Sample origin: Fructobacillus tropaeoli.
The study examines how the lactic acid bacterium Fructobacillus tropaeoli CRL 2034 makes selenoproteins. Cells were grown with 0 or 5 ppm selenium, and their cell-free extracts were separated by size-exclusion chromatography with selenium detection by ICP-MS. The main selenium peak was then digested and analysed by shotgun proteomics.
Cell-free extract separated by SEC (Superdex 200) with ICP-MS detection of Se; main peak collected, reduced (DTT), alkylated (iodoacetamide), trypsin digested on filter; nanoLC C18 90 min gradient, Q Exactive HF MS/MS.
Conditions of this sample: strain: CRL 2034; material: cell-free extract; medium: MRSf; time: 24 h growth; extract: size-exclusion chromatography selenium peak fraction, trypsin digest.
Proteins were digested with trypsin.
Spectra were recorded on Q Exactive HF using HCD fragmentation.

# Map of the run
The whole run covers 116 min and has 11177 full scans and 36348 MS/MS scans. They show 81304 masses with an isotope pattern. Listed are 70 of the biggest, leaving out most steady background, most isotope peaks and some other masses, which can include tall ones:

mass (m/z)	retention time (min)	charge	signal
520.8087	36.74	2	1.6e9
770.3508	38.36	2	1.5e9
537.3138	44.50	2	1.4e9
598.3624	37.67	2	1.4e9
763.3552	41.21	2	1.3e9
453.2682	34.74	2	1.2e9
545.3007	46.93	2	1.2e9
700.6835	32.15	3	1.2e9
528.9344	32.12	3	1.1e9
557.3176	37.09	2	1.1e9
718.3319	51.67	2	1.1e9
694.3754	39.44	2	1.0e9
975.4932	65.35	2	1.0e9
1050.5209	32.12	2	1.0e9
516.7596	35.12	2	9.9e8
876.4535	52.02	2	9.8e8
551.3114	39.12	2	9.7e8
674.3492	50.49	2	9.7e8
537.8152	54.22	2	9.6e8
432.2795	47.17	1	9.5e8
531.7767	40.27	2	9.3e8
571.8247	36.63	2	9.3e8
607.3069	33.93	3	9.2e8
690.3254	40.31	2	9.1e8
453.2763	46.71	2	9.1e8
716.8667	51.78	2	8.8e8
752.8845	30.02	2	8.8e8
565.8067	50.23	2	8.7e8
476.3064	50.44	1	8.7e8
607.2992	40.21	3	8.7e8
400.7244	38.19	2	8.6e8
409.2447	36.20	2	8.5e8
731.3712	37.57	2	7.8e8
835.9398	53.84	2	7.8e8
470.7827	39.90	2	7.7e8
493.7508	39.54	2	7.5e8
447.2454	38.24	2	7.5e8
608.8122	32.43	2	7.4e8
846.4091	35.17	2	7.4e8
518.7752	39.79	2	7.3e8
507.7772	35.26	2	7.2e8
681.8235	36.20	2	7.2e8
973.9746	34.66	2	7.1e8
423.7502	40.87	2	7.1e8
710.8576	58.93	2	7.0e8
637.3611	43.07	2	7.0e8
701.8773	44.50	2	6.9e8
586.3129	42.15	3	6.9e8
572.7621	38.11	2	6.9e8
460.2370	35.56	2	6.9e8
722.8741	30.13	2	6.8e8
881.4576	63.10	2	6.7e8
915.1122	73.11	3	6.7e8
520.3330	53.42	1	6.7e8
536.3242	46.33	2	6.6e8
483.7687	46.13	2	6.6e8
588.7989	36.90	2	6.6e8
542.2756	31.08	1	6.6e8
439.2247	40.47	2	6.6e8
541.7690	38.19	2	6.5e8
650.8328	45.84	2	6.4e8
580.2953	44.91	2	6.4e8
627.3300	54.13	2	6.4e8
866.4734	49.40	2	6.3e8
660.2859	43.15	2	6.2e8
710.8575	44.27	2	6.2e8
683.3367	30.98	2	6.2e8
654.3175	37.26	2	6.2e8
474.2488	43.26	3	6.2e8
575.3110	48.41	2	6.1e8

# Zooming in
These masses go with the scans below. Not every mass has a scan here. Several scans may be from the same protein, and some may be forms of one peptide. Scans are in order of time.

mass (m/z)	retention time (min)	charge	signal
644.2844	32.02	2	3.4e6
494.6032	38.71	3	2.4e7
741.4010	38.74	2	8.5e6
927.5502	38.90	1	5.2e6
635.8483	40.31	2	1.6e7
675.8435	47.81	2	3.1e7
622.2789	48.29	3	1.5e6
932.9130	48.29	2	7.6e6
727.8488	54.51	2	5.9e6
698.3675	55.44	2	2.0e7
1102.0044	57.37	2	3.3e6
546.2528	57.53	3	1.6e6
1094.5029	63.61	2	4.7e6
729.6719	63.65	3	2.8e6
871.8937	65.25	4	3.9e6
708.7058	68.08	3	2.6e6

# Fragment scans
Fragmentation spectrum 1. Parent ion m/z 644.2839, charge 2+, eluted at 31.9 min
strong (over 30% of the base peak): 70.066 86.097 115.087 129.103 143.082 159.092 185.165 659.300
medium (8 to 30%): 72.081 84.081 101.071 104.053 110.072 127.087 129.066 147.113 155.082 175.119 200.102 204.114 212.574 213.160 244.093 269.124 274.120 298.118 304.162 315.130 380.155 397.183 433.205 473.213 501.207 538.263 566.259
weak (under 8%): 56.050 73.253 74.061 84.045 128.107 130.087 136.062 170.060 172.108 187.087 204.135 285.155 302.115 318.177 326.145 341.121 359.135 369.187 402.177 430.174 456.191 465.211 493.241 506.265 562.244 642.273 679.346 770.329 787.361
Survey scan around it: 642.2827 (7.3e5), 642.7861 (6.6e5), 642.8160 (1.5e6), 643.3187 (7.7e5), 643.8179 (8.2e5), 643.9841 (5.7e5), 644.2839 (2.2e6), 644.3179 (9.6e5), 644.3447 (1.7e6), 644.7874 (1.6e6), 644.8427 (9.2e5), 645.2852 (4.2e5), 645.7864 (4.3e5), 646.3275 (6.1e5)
Interpreted peaks: 70.066 [Imm-P], 84.045 [Imm-E-H2O], 101.071 [Imm-Q], 115.087 [a(2)], 129.066 [internal AG], 143.082 [b(2)], 159.092 [Imm-W], 172.108 [a(3)], 175.119 [y(1)], 200.102 [b(3)], 244.093 [internal AGD], 274.120 [internal DW-CO], 302.115 [internal DW], 304.162 [y(2)], 315.130 [b(4)], 359.135 [internal GDW], 430.174 [internal DWQ], 433.205 [y(3)], 473.213 [a(5)], 501.207 [b(5)], 562.244 [y(4)], 642.273 [y(5)-NH3], 659.300 [y(5)], 770.329 [y(6)-NH3], 787.361 [y(6)]
Peptide: AAGDWQPEEER (99%)
From: 23S rRNA G2445 N2-methylase RlmL (RlmL) (R53137_KAKDMLNK_00156, A0ABN9YJV1)

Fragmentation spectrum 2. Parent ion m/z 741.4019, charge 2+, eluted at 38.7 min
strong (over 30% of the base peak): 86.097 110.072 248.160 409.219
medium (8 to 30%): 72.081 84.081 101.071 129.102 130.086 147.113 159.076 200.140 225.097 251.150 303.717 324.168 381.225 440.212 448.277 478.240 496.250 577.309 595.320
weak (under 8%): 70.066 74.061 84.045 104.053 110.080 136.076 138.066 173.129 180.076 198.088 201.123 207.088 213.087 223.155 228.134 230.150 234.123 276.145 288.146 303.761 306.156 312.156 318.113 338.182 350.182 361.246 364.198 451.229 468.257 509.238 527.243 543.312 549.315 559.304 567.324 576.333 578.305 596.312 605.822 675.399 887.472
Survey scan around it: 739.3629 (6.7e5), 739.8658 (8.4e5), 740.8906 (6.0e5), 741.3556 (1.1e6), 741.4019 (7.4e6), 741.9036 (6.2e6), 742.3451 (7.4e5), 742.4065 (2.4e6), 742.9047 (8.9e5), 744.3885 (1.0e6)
Interpreted peaks: 70.066 [Imm-P], 72.081 [Imm-V], 74.061 [Imm-T], 84.045 [Imm-Q-NH3], 84.081 [Imm-K-NH3], 86.097 [Imm-L/I], 101.071 [Imm-Q], 110.072 [Imm-H], 129.102 [y(1)-H2O], 130.086 [y(1)-NH3], 147.113 [y(1)], 159.076 [b(2)], 173.129 [internal SI-CO], 200.140 [internal VQ-CO], 201.123 [internal SI], 207.088 [internal HS-H2O], 213.087 [internal PD], 223.155 [internal LH-CO], 225.097 [internal HS], 228.134 [internal VQ], 230.150 [y(2)-H2O], 248.160 [y(2)], 251.150 [internal LH], 306.156 [internal HSV-H2O], 312.156 [internal VPD], 324.168 [internal HSV], 338.182 [internal LHS], 361.246 [y(3)], 381.225 [a(4)], 409.219 [b(4)], 440.212 [internal PDVQ], 448.277 [y(4)], 468.257 [a(5)], 478.240 [b(5)-H2O], 496.250 [b(5)], 527.243 [internal PDVQS], 559.304 [y(5)-NH3], 567.324 [a(6)], 576.333 [y(5)], 577.309 [b(6)-H2O], 595.320 [b(6)], 605.822 [y(11)++], 675.399 [y(6)], 887.472 [y(8)]
Peptide: SALHSVPDVQSITK (99%)
From: 23S rRNA G2445 N2-methylase RlmL (RlmL) (R53137_KAKDMLNK_00156, A0ABN9YJV1)

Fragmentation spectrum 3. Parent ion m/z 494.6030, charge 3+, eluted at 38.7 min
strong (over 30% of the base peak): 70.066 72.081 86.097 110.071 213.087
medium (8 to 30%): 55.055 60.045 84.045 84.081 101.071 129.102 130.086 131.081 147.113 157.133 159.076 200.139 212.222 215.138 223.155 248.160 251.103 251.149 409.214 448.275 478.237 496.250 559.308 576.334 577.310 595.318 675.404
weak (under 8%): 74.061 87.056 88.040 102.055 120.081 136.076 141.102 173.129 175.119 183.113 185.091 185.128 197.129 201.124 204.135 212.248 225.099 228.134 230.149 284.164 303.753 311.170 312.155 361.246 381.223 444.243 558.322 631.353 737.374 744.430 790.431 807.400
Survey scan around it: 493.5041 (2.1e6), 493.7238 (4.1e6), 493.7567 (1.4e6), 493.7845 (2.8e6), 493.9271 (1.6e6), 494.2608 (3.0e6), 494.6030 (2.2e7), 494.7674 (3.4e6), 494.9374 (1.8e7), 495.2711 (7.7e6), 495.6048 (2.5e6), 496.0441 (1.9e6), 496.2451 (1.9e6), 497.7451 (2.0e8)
The same neutral mass as scan 2, at another charge and at about the same time. Shared peaks include that scan's b(5), b(6), y(1), y(2), y(3), y(4), y(5) and y(6).
Interpreted peaks: 60.045 [a(1)], 70.066 [Imm-P], 72.081 [Imm-V], 74.061 [y(1)++], 84.045 [Imm-Q-NH3], 84.081 [Imm-K-NH3], 86.097 [Imm-L/I], 88.040 [Imm-D], 101.071 [Imm-Q], 110.071 [Imm-H], 129.102 [y(1)-H2O], 130.086 [y(1)-NH3], 131.081 [a(2)], 147.113 [y(1)], 157.133 [internal AL-CO], 159.076 [b(2)], 173.129 [internal SI-CO], 183.113 [internal SI-H2O], 185.091 [internal PD-CO], 185.128 [internal AL], 197.129 [internal VP], 200.139 [internal VQ-CO], 201.124 [internal SI], 213.087 [internal PD], 215.138 [internal IT], 223.155 [internal LH-CO], 225.099 [internal HS], 228.134 [internal VQ], 230.149 [y(2)-H2O], 248.160 [y(2)], 251.149 [internal LH], 312.155 [internal VPD], 361.246 [y(3)], 381.223 [a(4)], 409.214 [b(4)], 444.243 [y(8)++], 448.275 [y(4)], 478.237 [b(5)-H2O], 496.250 [b(5)], 558.322 [y(5)-H2O], 559.308 [y(5)-NH3], 576.334 [y(5)], 577.310 [b(6)-H2O], 595.318 [b(6)], 675.404 [y(6)], 790.431 [y(7)], 807.400 [b(8)]
Peptide: SALHSVPDVQSITK (99%)
From: 23S rRNA G2445 N2-methylase RlmL (RlmL) (R53137_KAKDMLNK_00156, A0ABN9YJV1)

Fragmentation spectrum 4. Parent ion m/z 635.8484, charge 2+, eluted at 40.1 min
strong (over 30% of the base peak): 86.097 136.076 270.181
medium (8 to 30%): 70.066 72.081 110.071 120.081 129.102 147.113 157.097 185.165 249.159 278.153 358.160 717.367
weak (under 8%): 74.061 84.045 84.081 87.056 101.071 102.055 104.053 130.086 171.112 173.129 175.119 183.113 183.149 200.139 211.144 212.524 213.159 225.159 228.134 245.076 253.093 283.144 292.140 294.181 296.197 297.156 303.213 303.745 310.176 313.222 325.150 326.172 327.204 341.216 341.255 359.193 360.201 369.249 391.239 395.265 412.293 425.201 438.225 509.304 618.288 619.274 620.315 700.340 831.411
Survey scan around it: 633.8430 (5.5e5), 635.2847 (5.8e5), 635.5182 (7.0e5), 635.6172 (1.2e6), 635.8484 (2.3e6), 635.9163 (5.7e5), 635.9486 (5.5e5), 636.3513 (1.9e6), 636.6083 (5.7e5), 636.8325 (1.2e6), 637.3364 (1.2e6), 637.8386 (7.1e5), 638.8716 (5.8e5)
Interpreted peaks: 70.066 [Imm-P], 72.081 [Imm-V], 84.045 [Imm-Q-NH3], 86.097 [Imm-L/I], 87.056 [Imm-N], 101.071 [Imm-Q], 129.102 [a(2)], 136.076 [Imm-Y], 157.097 [b(2)], 171.112 [internal VA], 175.119 [y(1)], 185.165 [internal VL-CO], 213.159 [internal VL], 270.181 [b(3)], 341.255 [a(4)], 360.201 [y(3)], 369.249 [b(4)], 620.315 [y(5)], 700.340 [y(6)-NH3], 717.367 [y(6)], 831.411 [y(7)]
Peptide: GVLVANPPYGQR (99%)
From: 23S rRNA G2445 N2-methylase RlmL (RlmL) (R53137_KAKDMLNK_00156, A0ABN9YJV1)

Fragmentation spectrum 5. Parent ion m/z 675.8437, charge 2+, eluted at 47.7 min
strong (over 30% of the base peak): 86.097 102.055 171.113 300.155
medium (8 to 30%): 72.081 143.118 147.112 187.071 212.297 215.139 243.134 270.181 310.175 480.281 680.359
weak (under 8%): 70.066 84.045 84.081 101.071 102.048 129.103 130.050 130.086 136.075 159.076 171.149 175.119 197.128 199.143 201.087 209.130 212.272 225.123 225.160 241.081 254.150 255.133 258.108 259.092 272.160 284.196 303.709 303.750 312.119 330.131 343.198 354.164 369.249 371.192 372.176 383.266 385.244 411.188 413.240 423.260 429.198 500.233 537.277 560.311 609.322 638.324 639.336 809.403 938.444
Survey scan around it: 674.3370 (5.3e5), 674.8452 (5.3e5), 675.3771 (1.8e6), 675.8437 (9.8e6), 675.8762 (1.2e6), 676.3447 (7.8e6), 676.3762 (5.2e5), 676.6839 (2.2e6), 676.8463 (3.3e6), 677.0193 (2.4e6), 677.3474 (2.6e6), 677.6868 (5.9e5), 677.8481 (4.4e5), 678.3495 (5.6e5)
Interpreted peaks: 84.045 [Imm-E-H2O], 84.081 [Imm-K-NH3], 86.097 [Imm-L/I], 102.055 [Imm-E], 129.103 [y(1)-H2O], 130.086 [y(1)-NH3], 136.075 [Imm-Y], 143.118 [a(2)], 147.112 [y(1)], 159.076 [internal GE-CO], 171.113 [b(2)], 187.071 [internal GE], 201.087 [internal EA], 215.139 [internal EL-CO], 225.123 [internal EL-H2O], 241.081 [internal EE-H2O], 243.134 [internal EL], 258.108 [internal AEG], 259.092 [internal EE], 272.160 [a(3)], 300.155 [b(3)], 310.175 [y(2)], 312.119 [internal EEA-H2O], 330.131 [internal EEA], 354.164 [internal ELE-H2O], 371.192 [internal AEGL], 372.176 [internal ELE], 385.244 [a(4)], 413.240 [b(4)], 423.260 [y(3)], 429.198 [internal GELE], 480.281 [y(4)], 609.322 [y(5)], 680.359 [y(6)], 809.403 [y(7)], 938.444 [y(8)]
Peptide: LGELEEAEGLYK (99%)
From: 23S rRNA G2445 N2-methylase RlmL (RlmL) (R53137_KAKDMLNK_00156, A0ABN9YJV1)
Probable second peptide in the scan: AVVVLTETGYAAR, charge 2, m/z 675.38; its peaks: 175.119 [y(1)], 270.181 [b(3)], 369.249 [b(4)], 537.277 [y(5)], 638.324 [y(6)]

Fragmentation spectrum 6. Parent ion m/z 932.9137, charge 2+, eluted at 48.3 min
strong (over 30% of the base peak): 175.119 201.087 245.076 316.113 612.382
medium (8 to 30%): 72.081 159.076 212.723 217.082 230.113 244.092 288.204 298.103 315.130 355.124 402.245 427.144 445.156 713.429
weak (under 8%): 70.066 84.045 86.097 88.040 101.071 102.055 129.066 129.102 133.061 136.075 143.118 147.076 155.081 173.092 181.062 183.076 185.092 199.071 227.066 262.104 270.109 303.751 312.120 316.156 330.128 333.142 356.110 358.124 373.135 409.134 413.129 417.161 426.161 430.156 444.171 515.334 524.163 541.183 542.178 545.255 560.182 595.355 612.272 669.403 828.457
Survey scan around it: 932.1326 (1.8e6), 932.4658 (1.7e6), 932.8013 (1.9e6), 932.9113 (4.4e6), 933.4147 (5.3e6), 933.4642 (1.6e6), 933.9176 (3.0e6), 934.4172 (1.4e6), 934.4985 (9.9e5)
Interpreted peaks: 70.066 [Imm-P], 84.045 [Imm-E-H2O], 86.097 [Imm-L/I], 88.040 [a(1)], 101.071 [Imm-Q], 102.055 [Imm-E], 136.075 [Imm-Y], 173.092 [internal EA-CO], 175.119 [y(1)], 183.076 [internal EA-H2O], 201.087 [internal EA], 217.082 [a(2)], 227.066 [b(2)-H2O], 244.092 [internal DQ], 245.076 [b(2)], 288.204 [y(2)], 298.103 [b(3)-H2O], 312.120 [internal EAE-H2O], 315.130 [internal DQA], 316.113 [b(3)], 330.128 [internal EAE], 355.124 [internal EDQ-H2O], 373.135 [internal EDQ], 402.245 [y(3)], 417.161 [a(4)], 427.144 [b(4)-H2O], 430.156 [internal DQAD], 444.171 [internal AEDQ], 445.156 [b(4)], 515.334 [y(4)], 542.178 [b(5)-H2O], 560.182 [b(5)], 595.355 [y(5)-NH3], 612.382 [y(5)], 713.429 [y(6)], 828.457 [y(7)]
Peptide: DEAEDQADYDTPLNIR (99%)
From: 23S rRNA G2445 N2-methylase RlmL (RlmL) (R53137_KAKDMLNK_00156, A0ABN9YJV1)

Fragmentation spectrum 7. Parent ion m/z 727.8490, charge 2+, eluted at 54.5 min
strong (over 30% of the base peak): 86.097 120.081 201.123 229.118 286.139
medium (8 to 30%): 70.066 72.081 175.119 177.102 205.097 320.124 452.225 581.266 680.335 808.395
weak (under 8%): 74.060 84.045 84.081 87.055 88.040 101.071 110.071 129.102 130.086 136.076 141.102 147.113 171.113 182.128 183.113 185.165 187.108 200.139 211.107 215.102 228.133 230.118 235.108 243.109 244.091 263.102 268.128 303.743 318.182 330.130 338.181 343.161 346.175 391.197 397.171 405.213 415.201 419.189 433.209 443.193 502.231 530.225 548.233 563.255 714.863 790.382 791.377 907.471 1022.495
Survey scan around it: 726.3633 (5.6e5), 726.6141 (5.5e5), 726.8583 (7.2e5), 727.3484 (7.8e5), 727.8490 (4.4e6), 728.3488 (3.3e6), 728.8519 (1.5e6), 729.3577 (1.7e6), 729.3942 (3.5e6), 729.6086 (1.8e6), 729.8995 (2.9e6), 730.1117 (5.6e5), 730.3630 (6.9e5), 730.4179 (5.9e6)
Interpreted peaks: 72.081 [Imm-V], 84.045 [Imm-E-H2O], 86.097 [Imm-L/I], 87.055 [Imm-N], 88.040 [a(1)], 101.071 [Imm-Q], 120.081 [Imm-F], 136.076 [Imm-Y], 171.113 [internal LG], 175.119 [y(1)], 177.102 [internal GF-CO], 187.108 [internal DV-CO], 200.139 [internal VQ-CO], 201.123 [a(2)], 205.097 [internal GF], 211.107 [b(2)-H2O], 215.102 [internal DV], 228.133 [internal VQ], 229.118 [b(2)], 235.108 [internal FD-CO], 244.091 [internal EN], 263.102 [internal FD], 268.128 [b(3)-H2O], 286.139 [b(3)], 318.182 [internal LGF], 320.124 [internal GFD], 338.181 [y(2)], 343.161 [internal DVQ], 405.213 [a(4)], 415.201 [b(4)-H2O], 419.189 [internal GFDV], 433.209 [b(4)], 452.225 [y(3)], 530.225 [b(5)-H2O], 548.233 [b(5)], 563.255 [y(4)-H2O], 581.266 [y(4)], 680.335 [y(5)], 790.382 [y(6)-H2O], 791.377 [y(6)-NH3], 808.395 [y(6)], 907.471 [y(7)], 1022.495 [y(8)]
Peptide: DLGFDVQVENYR (99%)
From: 23S rRNA G2445 N2-methylase RlmL (RlmL) (R53137_KAKDMLNK_00156, A0ABN9YJV1)

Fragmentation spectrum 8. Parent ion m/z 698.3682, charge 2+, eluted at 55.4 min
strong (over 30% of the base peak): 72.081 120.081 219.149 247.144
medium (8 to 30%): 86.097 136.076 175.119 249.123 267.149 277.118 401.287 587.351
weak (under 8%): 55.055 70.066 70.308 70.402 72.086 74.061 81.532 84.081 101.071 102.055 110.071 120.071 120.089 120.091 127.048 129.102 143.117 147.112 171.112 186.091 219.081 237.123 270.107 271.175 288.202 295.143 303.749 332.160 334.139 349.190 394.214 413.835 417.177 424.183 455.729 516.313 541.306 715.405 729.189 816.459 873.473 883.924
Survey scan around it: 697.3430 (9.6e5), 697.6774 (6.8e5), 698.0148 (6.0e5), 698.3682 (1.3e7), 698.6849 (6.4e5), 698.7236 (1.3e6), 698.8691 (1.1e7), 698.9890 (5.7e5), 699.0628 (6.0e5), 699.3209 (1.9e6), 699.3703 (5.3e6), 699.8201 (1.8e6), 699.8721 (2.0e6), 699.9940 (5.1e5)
Interpreted peaks: 72.081 [Imm-V], 74.061 [Imm-T], 86.097 [Imm-L/I], 101.071 [Imm-Q], 102.055 [Imm-E], 120.081 [Imm-F], 175.119 [y(1)], 219.149 [a(2)], 247.144 [b(2)], 249.123 [internal FE-CO], 267.149 [internal FF-CO], 271.175 [y(2)-NH3], 277.118 [internal FE], 288.202 [y(2)], 295.143 [internal FF], 334.139 [internal FEG], 394.214 [b(3)], 401.287 [y(3)], 516.313 [y(4)], 587.351 [y(5)], 715.405 [y(6)], 816.459 [y(7)], 873.473 [y(8)]
Peptide: VFFEGTQADILR (99%)
From: 23S rRNA G2445 N2-methylase RlmL (RlmL) (R53137_KAKDMLNK_00156, A0ABN9YJV1)

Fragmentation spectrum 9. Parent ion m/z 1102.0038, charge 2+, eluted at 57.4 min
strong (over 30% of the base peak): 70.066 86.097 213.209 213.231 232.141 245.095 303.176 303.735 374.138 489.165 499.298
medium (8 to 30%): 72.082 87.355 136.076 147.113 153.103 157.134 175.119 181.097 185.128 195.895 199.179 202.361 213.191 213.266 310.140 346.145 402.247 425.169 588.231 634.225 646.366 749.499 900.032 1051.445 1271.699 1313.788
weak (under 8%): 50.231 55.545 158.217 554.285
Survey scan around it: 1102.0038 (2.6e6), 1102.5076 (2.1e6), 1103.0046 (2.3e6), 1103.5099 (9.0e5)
Interpreted peaks: 70.066 [Imm-P], 72.082 [Imm-V], 86.097 [Imm-L/I], 136.076 [Imm-Y], 157.134 [a(2)], 175.119 [y(1)], 185.128 [b(2)], 232.141 [y(2)], 245.095 [internal PM(+15.99)], 303.176 [y(3)], 374.138 [internal PM(+15.99)E], 402.247 [y(4)], 489.165 [internal PM(+15.99)ED], 499.298 [y(5)], 646.366 [y(6)]
Peptide: ALPM(+15.99)EDYLNYDSEFPVAGR (70%); SLPMEDYLNYDSEFPVAGR (20%)
More than one sequence is compatible with the scan.
From: 23S rRNA G2445 N2-methylase RlmL (RlmL) (R53137_KAKDMLNK_00156, A0ABN9YJV1), if the peptide is right

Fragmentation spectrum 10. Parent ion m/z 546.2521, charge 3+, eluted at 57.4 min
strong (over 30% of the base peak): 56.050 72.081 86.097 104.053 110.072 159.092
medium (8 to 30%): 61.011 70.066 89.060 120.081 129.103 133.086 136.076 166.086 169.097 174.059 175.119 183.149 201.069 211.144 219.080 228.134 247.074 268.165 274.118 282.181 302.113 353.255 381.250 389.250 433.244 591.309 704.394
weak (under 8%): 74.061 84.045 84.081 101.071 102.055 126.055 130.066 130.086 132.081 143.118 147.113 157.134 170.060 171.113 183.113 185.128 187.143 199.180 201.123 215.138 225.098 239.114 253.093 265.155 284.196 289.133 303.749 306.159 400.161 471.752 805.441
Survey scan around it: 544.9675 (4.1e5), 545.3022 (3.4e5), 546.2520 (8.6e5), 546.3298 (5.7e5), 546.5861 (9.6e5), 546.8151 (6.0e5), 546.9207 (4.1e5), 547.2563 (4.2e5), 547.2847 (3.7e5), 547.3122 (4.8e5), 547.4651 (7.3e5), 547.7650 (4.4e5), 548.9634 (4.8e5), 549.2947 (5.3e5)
Interpreted peaks: 74.061 [Imm-T], 86.097 [Imm-L/I], 104.053 [Imm-M], 110.072 [Imm-H], 120.081 [Imm-F], 159.092 [Imm-W], 175.119 [y(1)], 183.113 [internal LS-H2O], 187.143 [internal TL-CO], 201.123 [internal LS], 215.138 [internal TL], 219.080 [a(2)], 225.098 [internal DH-CO], 239.114 [internal HT], 247.074 [b(2)], 253.093 [internal DH], 274.118 [internal DW-CO], 302.113 [internal DW], 389.250 [y(3)], 400.161 [internal FDH], 471.752 [y(8)++], 591.309 [y(5)], 704.394 [y(6)], 805.441 [y(7)]
Peptide: MDWFDHTLSDTIR (99%)
From: 23S rRNA G2445 N2-methylase RlmL (RlmL) (R53137_KAKDMLNK_00156, A0ABN9YJV1)

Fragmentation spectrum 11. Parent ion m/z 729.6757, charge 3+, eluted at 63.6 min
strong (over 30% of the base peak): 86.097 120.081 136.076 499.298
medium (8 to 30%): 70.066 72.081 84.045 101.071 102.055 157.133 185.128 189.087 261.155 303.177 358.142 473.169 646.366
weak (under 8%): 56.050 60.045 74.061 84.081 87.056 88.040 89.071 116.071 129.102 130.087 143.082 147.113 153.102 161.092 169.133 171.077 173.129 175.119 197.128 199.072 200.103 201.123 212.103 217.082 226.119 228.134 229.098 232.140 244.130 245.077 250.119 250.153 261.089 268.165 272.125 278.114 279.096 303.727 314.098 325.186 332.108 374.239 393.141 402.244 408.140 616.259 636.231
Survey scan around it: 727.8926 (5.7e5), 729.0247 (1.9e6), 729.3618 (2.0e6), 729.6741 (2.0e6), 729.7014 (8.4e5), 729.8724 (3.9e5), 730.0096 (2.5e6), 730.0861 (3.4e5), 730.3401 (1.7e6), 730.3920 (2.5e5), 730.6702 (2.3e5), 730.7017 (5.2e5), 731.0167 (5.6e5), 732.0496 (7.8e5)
Interpreted peaks: 60.045 [Imm-S], 70.066 [Imm-P], 72.081 [Imm-V], 84.045 [Imm-E-H2O], 86.097 [Imm-L/I], 87.056 [Imm-N], 88.040 [Imm-D], 102.055 [Imm-E], 120.081 [Imm-F], 136.076 [Imm-Y], 157.133 [a(2)], 169.133 [internal PV-CO], 175.119 [y(1)], 185.128 [b(2)], 189.087 [internal SE-CO], 197.128 [internal PV], 199.072 [internal SE-H2O], 217.082 [internal SE], 228.134 [internal LN], 229.098 [internal PM], 232.140 [y(2)], 245.077 [internal ED], 250.119 [internal NY-CO], 250.153 [y(5)++], 261.089 [internal ME], 268.165 [internal PVA], 278.114 [internal NY], 279.096 [internal DY], 303.177 [y(3)], 314.098 [internal DSE-H2O], 325.186 [internal PVAG], 332.108 [internal DSE], 358.142 [internal PME], 393.141 [internal NYD], 402.244 [y(4)], 408.140 [internal EDY], 473.169 [internal PMED], 499.298 [y(5)], 636.231 [internal PMEDY], 646.366 [y(6)]
Peptide: ALPMEDYLNYDSEFPVAGR (90%)
From: 23S rRNA G2445 N2-methylase RlmL (RlmL) (R53137_KAKDMLNK_00156, A0ABN9YJV1)

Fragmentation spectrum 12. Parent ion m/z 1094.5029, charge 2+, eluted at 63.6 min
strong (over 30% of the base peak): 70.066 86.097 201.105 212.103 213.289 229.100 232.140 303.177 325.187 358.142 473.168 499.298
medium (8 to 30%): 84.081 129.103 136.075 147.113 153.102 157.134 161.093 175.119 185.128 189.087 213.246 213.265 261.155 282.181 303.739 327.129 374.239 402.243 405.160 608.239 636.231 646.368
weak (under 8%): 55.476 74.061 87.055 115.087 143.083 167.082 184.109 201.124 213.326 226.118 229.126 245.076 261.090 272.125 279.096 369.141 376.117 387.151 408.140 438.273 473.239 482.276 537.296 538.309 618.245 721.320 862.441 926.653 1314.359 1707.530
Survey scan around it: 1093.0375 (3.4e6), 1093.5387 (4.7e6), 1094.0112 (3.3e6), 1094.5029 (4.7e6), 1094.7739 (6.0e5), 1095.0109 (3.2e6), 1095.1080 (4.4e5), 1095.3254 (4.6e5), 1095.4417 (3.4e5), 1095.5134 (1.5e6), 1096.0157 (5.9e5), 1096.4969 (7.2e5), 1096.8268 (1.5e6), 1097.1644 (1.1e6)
Against scan 11, the neutral mass is about 0.99 Da heavier. Shared peaks include scan 11's b(2), y(1), y(2), y(3), y(4), y(5) and y(6).
Interpreted peaks: 70.066 [Imm-P], 86.097 [Imm-L/I], 136.075 [Imm-Y], 157.134 [a(2)], 175.119 [y(1)], 185.128 [b(2)], 232.140 [y(2)], 282.181 [b(3)], 303.177 [y(3)], 325.187 [internal PVAG], 358.142 [internal PME], 376.117 [internal MED], 402.243 [y(4)], 408.140 [internal EDY], 473.168 [internal PMED], 473.239 [internal EFPV], 482.276 [y(5)-NH3], 499.298 [y(5)], 636.231 [internal PMEDY], 646.368 [y(6)], 862.441 [y(8)]
Peptide: ALPMEDYLN(+0.98)YDSEFPVAGR (55%); ALPMEDYLNYDSEFPVAGR via the M+1 peak (35%)
A deamidated peptide is hard to tell from a heavier isotope of the unmodified one.
From: 23S rRNA G2445 N2-methylase RlmL (RlmL) (R53137_KAKDMLNK_00156, A0ABN9YJV1)

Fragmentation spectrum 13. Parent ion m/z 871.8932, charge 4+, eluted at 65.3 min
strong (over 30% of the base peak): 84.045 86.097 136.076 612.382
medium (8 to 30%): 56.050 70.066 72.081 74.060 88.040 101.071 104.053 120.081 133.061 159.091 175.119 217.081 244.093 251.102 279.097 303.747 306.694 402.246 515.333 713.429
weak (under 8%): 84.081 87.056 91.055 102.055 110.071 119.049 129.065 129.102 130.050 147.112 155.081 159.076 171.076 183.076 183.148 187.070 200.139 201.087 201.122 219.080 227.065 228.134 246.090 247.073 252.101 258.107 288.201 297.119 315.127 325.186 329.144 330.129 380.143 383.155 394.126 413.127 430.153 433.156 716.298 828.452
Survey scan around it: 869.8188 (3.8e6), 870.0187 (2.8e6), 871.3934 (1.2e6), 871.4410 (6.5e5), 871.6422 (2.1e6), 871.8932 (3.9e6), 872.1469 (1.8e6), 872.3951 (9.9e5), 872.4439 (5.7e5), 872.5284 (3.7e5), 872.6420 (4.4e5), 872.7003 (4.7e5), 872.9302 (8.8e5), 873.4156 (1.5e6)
Interpreted peaks: 70.066 [Imm-P], 74.060 [Imm-T], 84.045 [Imm-E-H2O], 86.097 [Imm-L/I], 87.056 [Imm-N], 88.040 [Imm-D], 101.071 [Imm-Q], 102.055 [Imm-E], 104.053 [Imm-M], 110.071 [Imm-H], 120.081 [Imm-F], 136.076 [Imm-Y], 159.076 [internal AD-CO], 159.091 [Imm-W], 175.119 [y(1)], 183.076 [internal EA-H2O], 187.070 [internal AD], 200.139 [internal LN-CO], 201.087 [internal EA], 201.122 [internal LS], 217.081 [internal DT], 219.080 [a(2)], 228.134 [internal LN], 244.093 [internal DQ], 247.073 [b(2)], 251.102 [internal DY-CO], 279.097 [internal DY], 288.201 [y(2)], 306.694 [y(5)++], 315.127 [internal DQA], 325.186 [internal PLN], 330.129 [internal EAE], 380.143 [internal YDT], 394.126 [internal DYD], 402.246 [y(3)], 430.153 [internal DQAD], 433.156 [b(3)], 515.333 [y(4)], 612.382 [y(5)], 713.429 [y(6)], 828.452 [y(7)]
Peptide: MDWFDHTLSDTIRDEAEDQADYDTPLNIR via the M+2 peak (90%)
From: 23S rRNA G2445 N2-methylase RlmL (RlmL) (R53137_KAKDMLNK_00156, A0ABN9YJV1)

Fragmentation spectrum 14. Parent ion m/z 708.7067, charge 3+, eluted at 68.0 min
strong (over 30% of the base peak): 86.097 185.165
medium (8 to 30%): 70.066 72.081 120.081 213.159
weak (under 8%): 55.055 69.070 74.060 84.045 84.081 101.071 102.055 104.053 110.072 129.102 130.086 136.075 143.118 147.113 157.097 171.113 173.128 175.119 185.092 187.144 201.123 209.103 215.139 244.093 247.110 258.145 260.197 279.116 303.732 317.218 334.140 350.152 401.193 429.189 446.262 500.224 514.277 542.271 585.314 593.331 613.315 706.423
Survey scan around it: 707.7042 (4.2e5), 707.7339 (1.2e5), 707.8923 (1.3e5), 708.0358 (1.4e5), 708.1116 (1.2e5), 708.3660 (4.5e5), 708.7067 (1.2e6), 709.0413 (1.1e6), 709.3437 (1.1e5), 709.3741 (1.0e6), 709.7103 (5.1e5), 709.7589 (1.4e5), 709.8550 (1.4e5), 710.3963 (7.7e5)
Interpreted peaks: 72.081 [Imm-V], 74.060 [y(1)++], 84.045 [Imm-E-H2O], 84.081 [Imm-K-NH3], 86.097 [Imm-L/I], 102.055 [Imm-E], 110.072 [Imm-H], 120.081 [Imm-F], 129.102 [y(1)-H2O], 130.086 [y(1)-NH3], 143.118 [internal IG-CO], 147.113 [y(1)], 171.113 [internal IG], 185.165 [a(2)], 209.103 [internal HA], 213.159 [b(2)], 258.145 [internal IGS], 260.197 [y(2)], 317.218 [y(3)], 334.140 [internal FEG], 429.189 [internal GSFH], 446.262 [y(4)], 514.277 [b(10)++], 593.331 [y(5)], 706.423 [y(6)]
Peptide: IVIGSFHATTFDELFEGIK (90%)
From: 23S rRNA G2445 N2-methylase RlmL (RlmL) (R53137_KAKDMLNK_00156, A0ABN9YJV1)

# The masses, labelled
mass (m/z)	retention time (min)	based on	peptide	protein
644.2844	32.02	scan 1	AAGDWQPEEER	23S rRNA G2445 N2-methylase RlmL (RlmL) (A0ABN9YJV1)
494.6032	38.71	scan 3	SALHSVPDVQSITK	23S rRNA G2445 N2-methylase RlmL (RlmL) (A0ABN9YJV1)
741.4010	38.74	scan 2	SALHSVPDVQSITK	23S rRNA G2445 N2-methylase RlmL (RlmL) (A0ABN9YJV1)
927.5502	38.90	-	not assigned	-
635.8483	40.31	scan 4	GVLVANPPYGQR	23S rRNA G2445 N2-methylase RlmL (RlmL) (A0ABN9YJV1)
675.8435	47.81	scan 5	LGELEEAEGLYK	23S rRNA G2445 N2-methylase RlmL (RlmL) (A0ABN9YJV1)
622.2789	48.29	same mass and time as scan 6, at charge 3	DEAEDQADYDTPLNIR	23S rRNA G2445 N2-methylase RlmL (RlmL) (A0ABN9YJV1)
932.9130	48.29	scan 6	DEAEDQADYDTPLNIR	23S rRNA G2445 N2-methylase RlmL (RlmL) (A0ABN9YJV1)
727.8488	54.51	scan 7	DLGFDVQVENYR	23S rRNA G2445 N2-methylase RlmL (RlmL) (A0ABN9YJV1)
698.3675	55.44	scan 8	VFFEGTQADILR	23S rRNA G2445 N2-methylase RlmL (RlmL) (A0ABN9YJV1)
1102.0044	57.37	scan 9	ALPM(+15.99)EDYLNYDSEFPVAGR (uncertain)	23S rRNA G2445 N2-methylase RlmL (RlmL) (A0ABN9YJV1), if the peptide is right
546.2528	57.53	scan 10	MDWFDHTLSDTIR	23S rRNA G2445 N2-methylase RlmL (RlmL) (A0ABN9YJV1)
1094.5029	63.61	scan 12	ALPMEDYLN(+0.98)YDSEFPVAGR (uncertain)	23S rRNA G2445 N2-methylase RlmL (RlmL) (A0ABN9YJV1)
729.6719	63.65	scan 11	ALPMEDYLNYDSEFPVAGR	23S rRNA G2445 N2-methylase RlmL (RlmL) (A0ABN9YJV1)
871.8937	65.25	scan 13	MDWFDHTLSDTIRDEAEDQADYDTPLNIR via the M+2 peak	23S rRNA G2445 N2-methylase RlmL (RlmL) (A0ABN9YJV1)
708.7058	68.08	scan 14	IVIGSFHATTFDELFEGIK	23S rRNA G2445 N2-methylase RlmL (RlmL) (A0ABN9YJV1)

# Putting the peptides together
- Scans 1, 2, 3, 4, 5, 6, 7, 8, 10, 11, 12, 13 and 14: 11 peptides of 23S rRNA G2445 N2-methylase RlmL (RlmL) (R53137_KAKDMLNK_00156, A0ABN9YJV1). These scans cover residues 25-48, 61-98, 102-115, 229-257 and 288-322 of its 379 residues. Scan 9 may belong here too.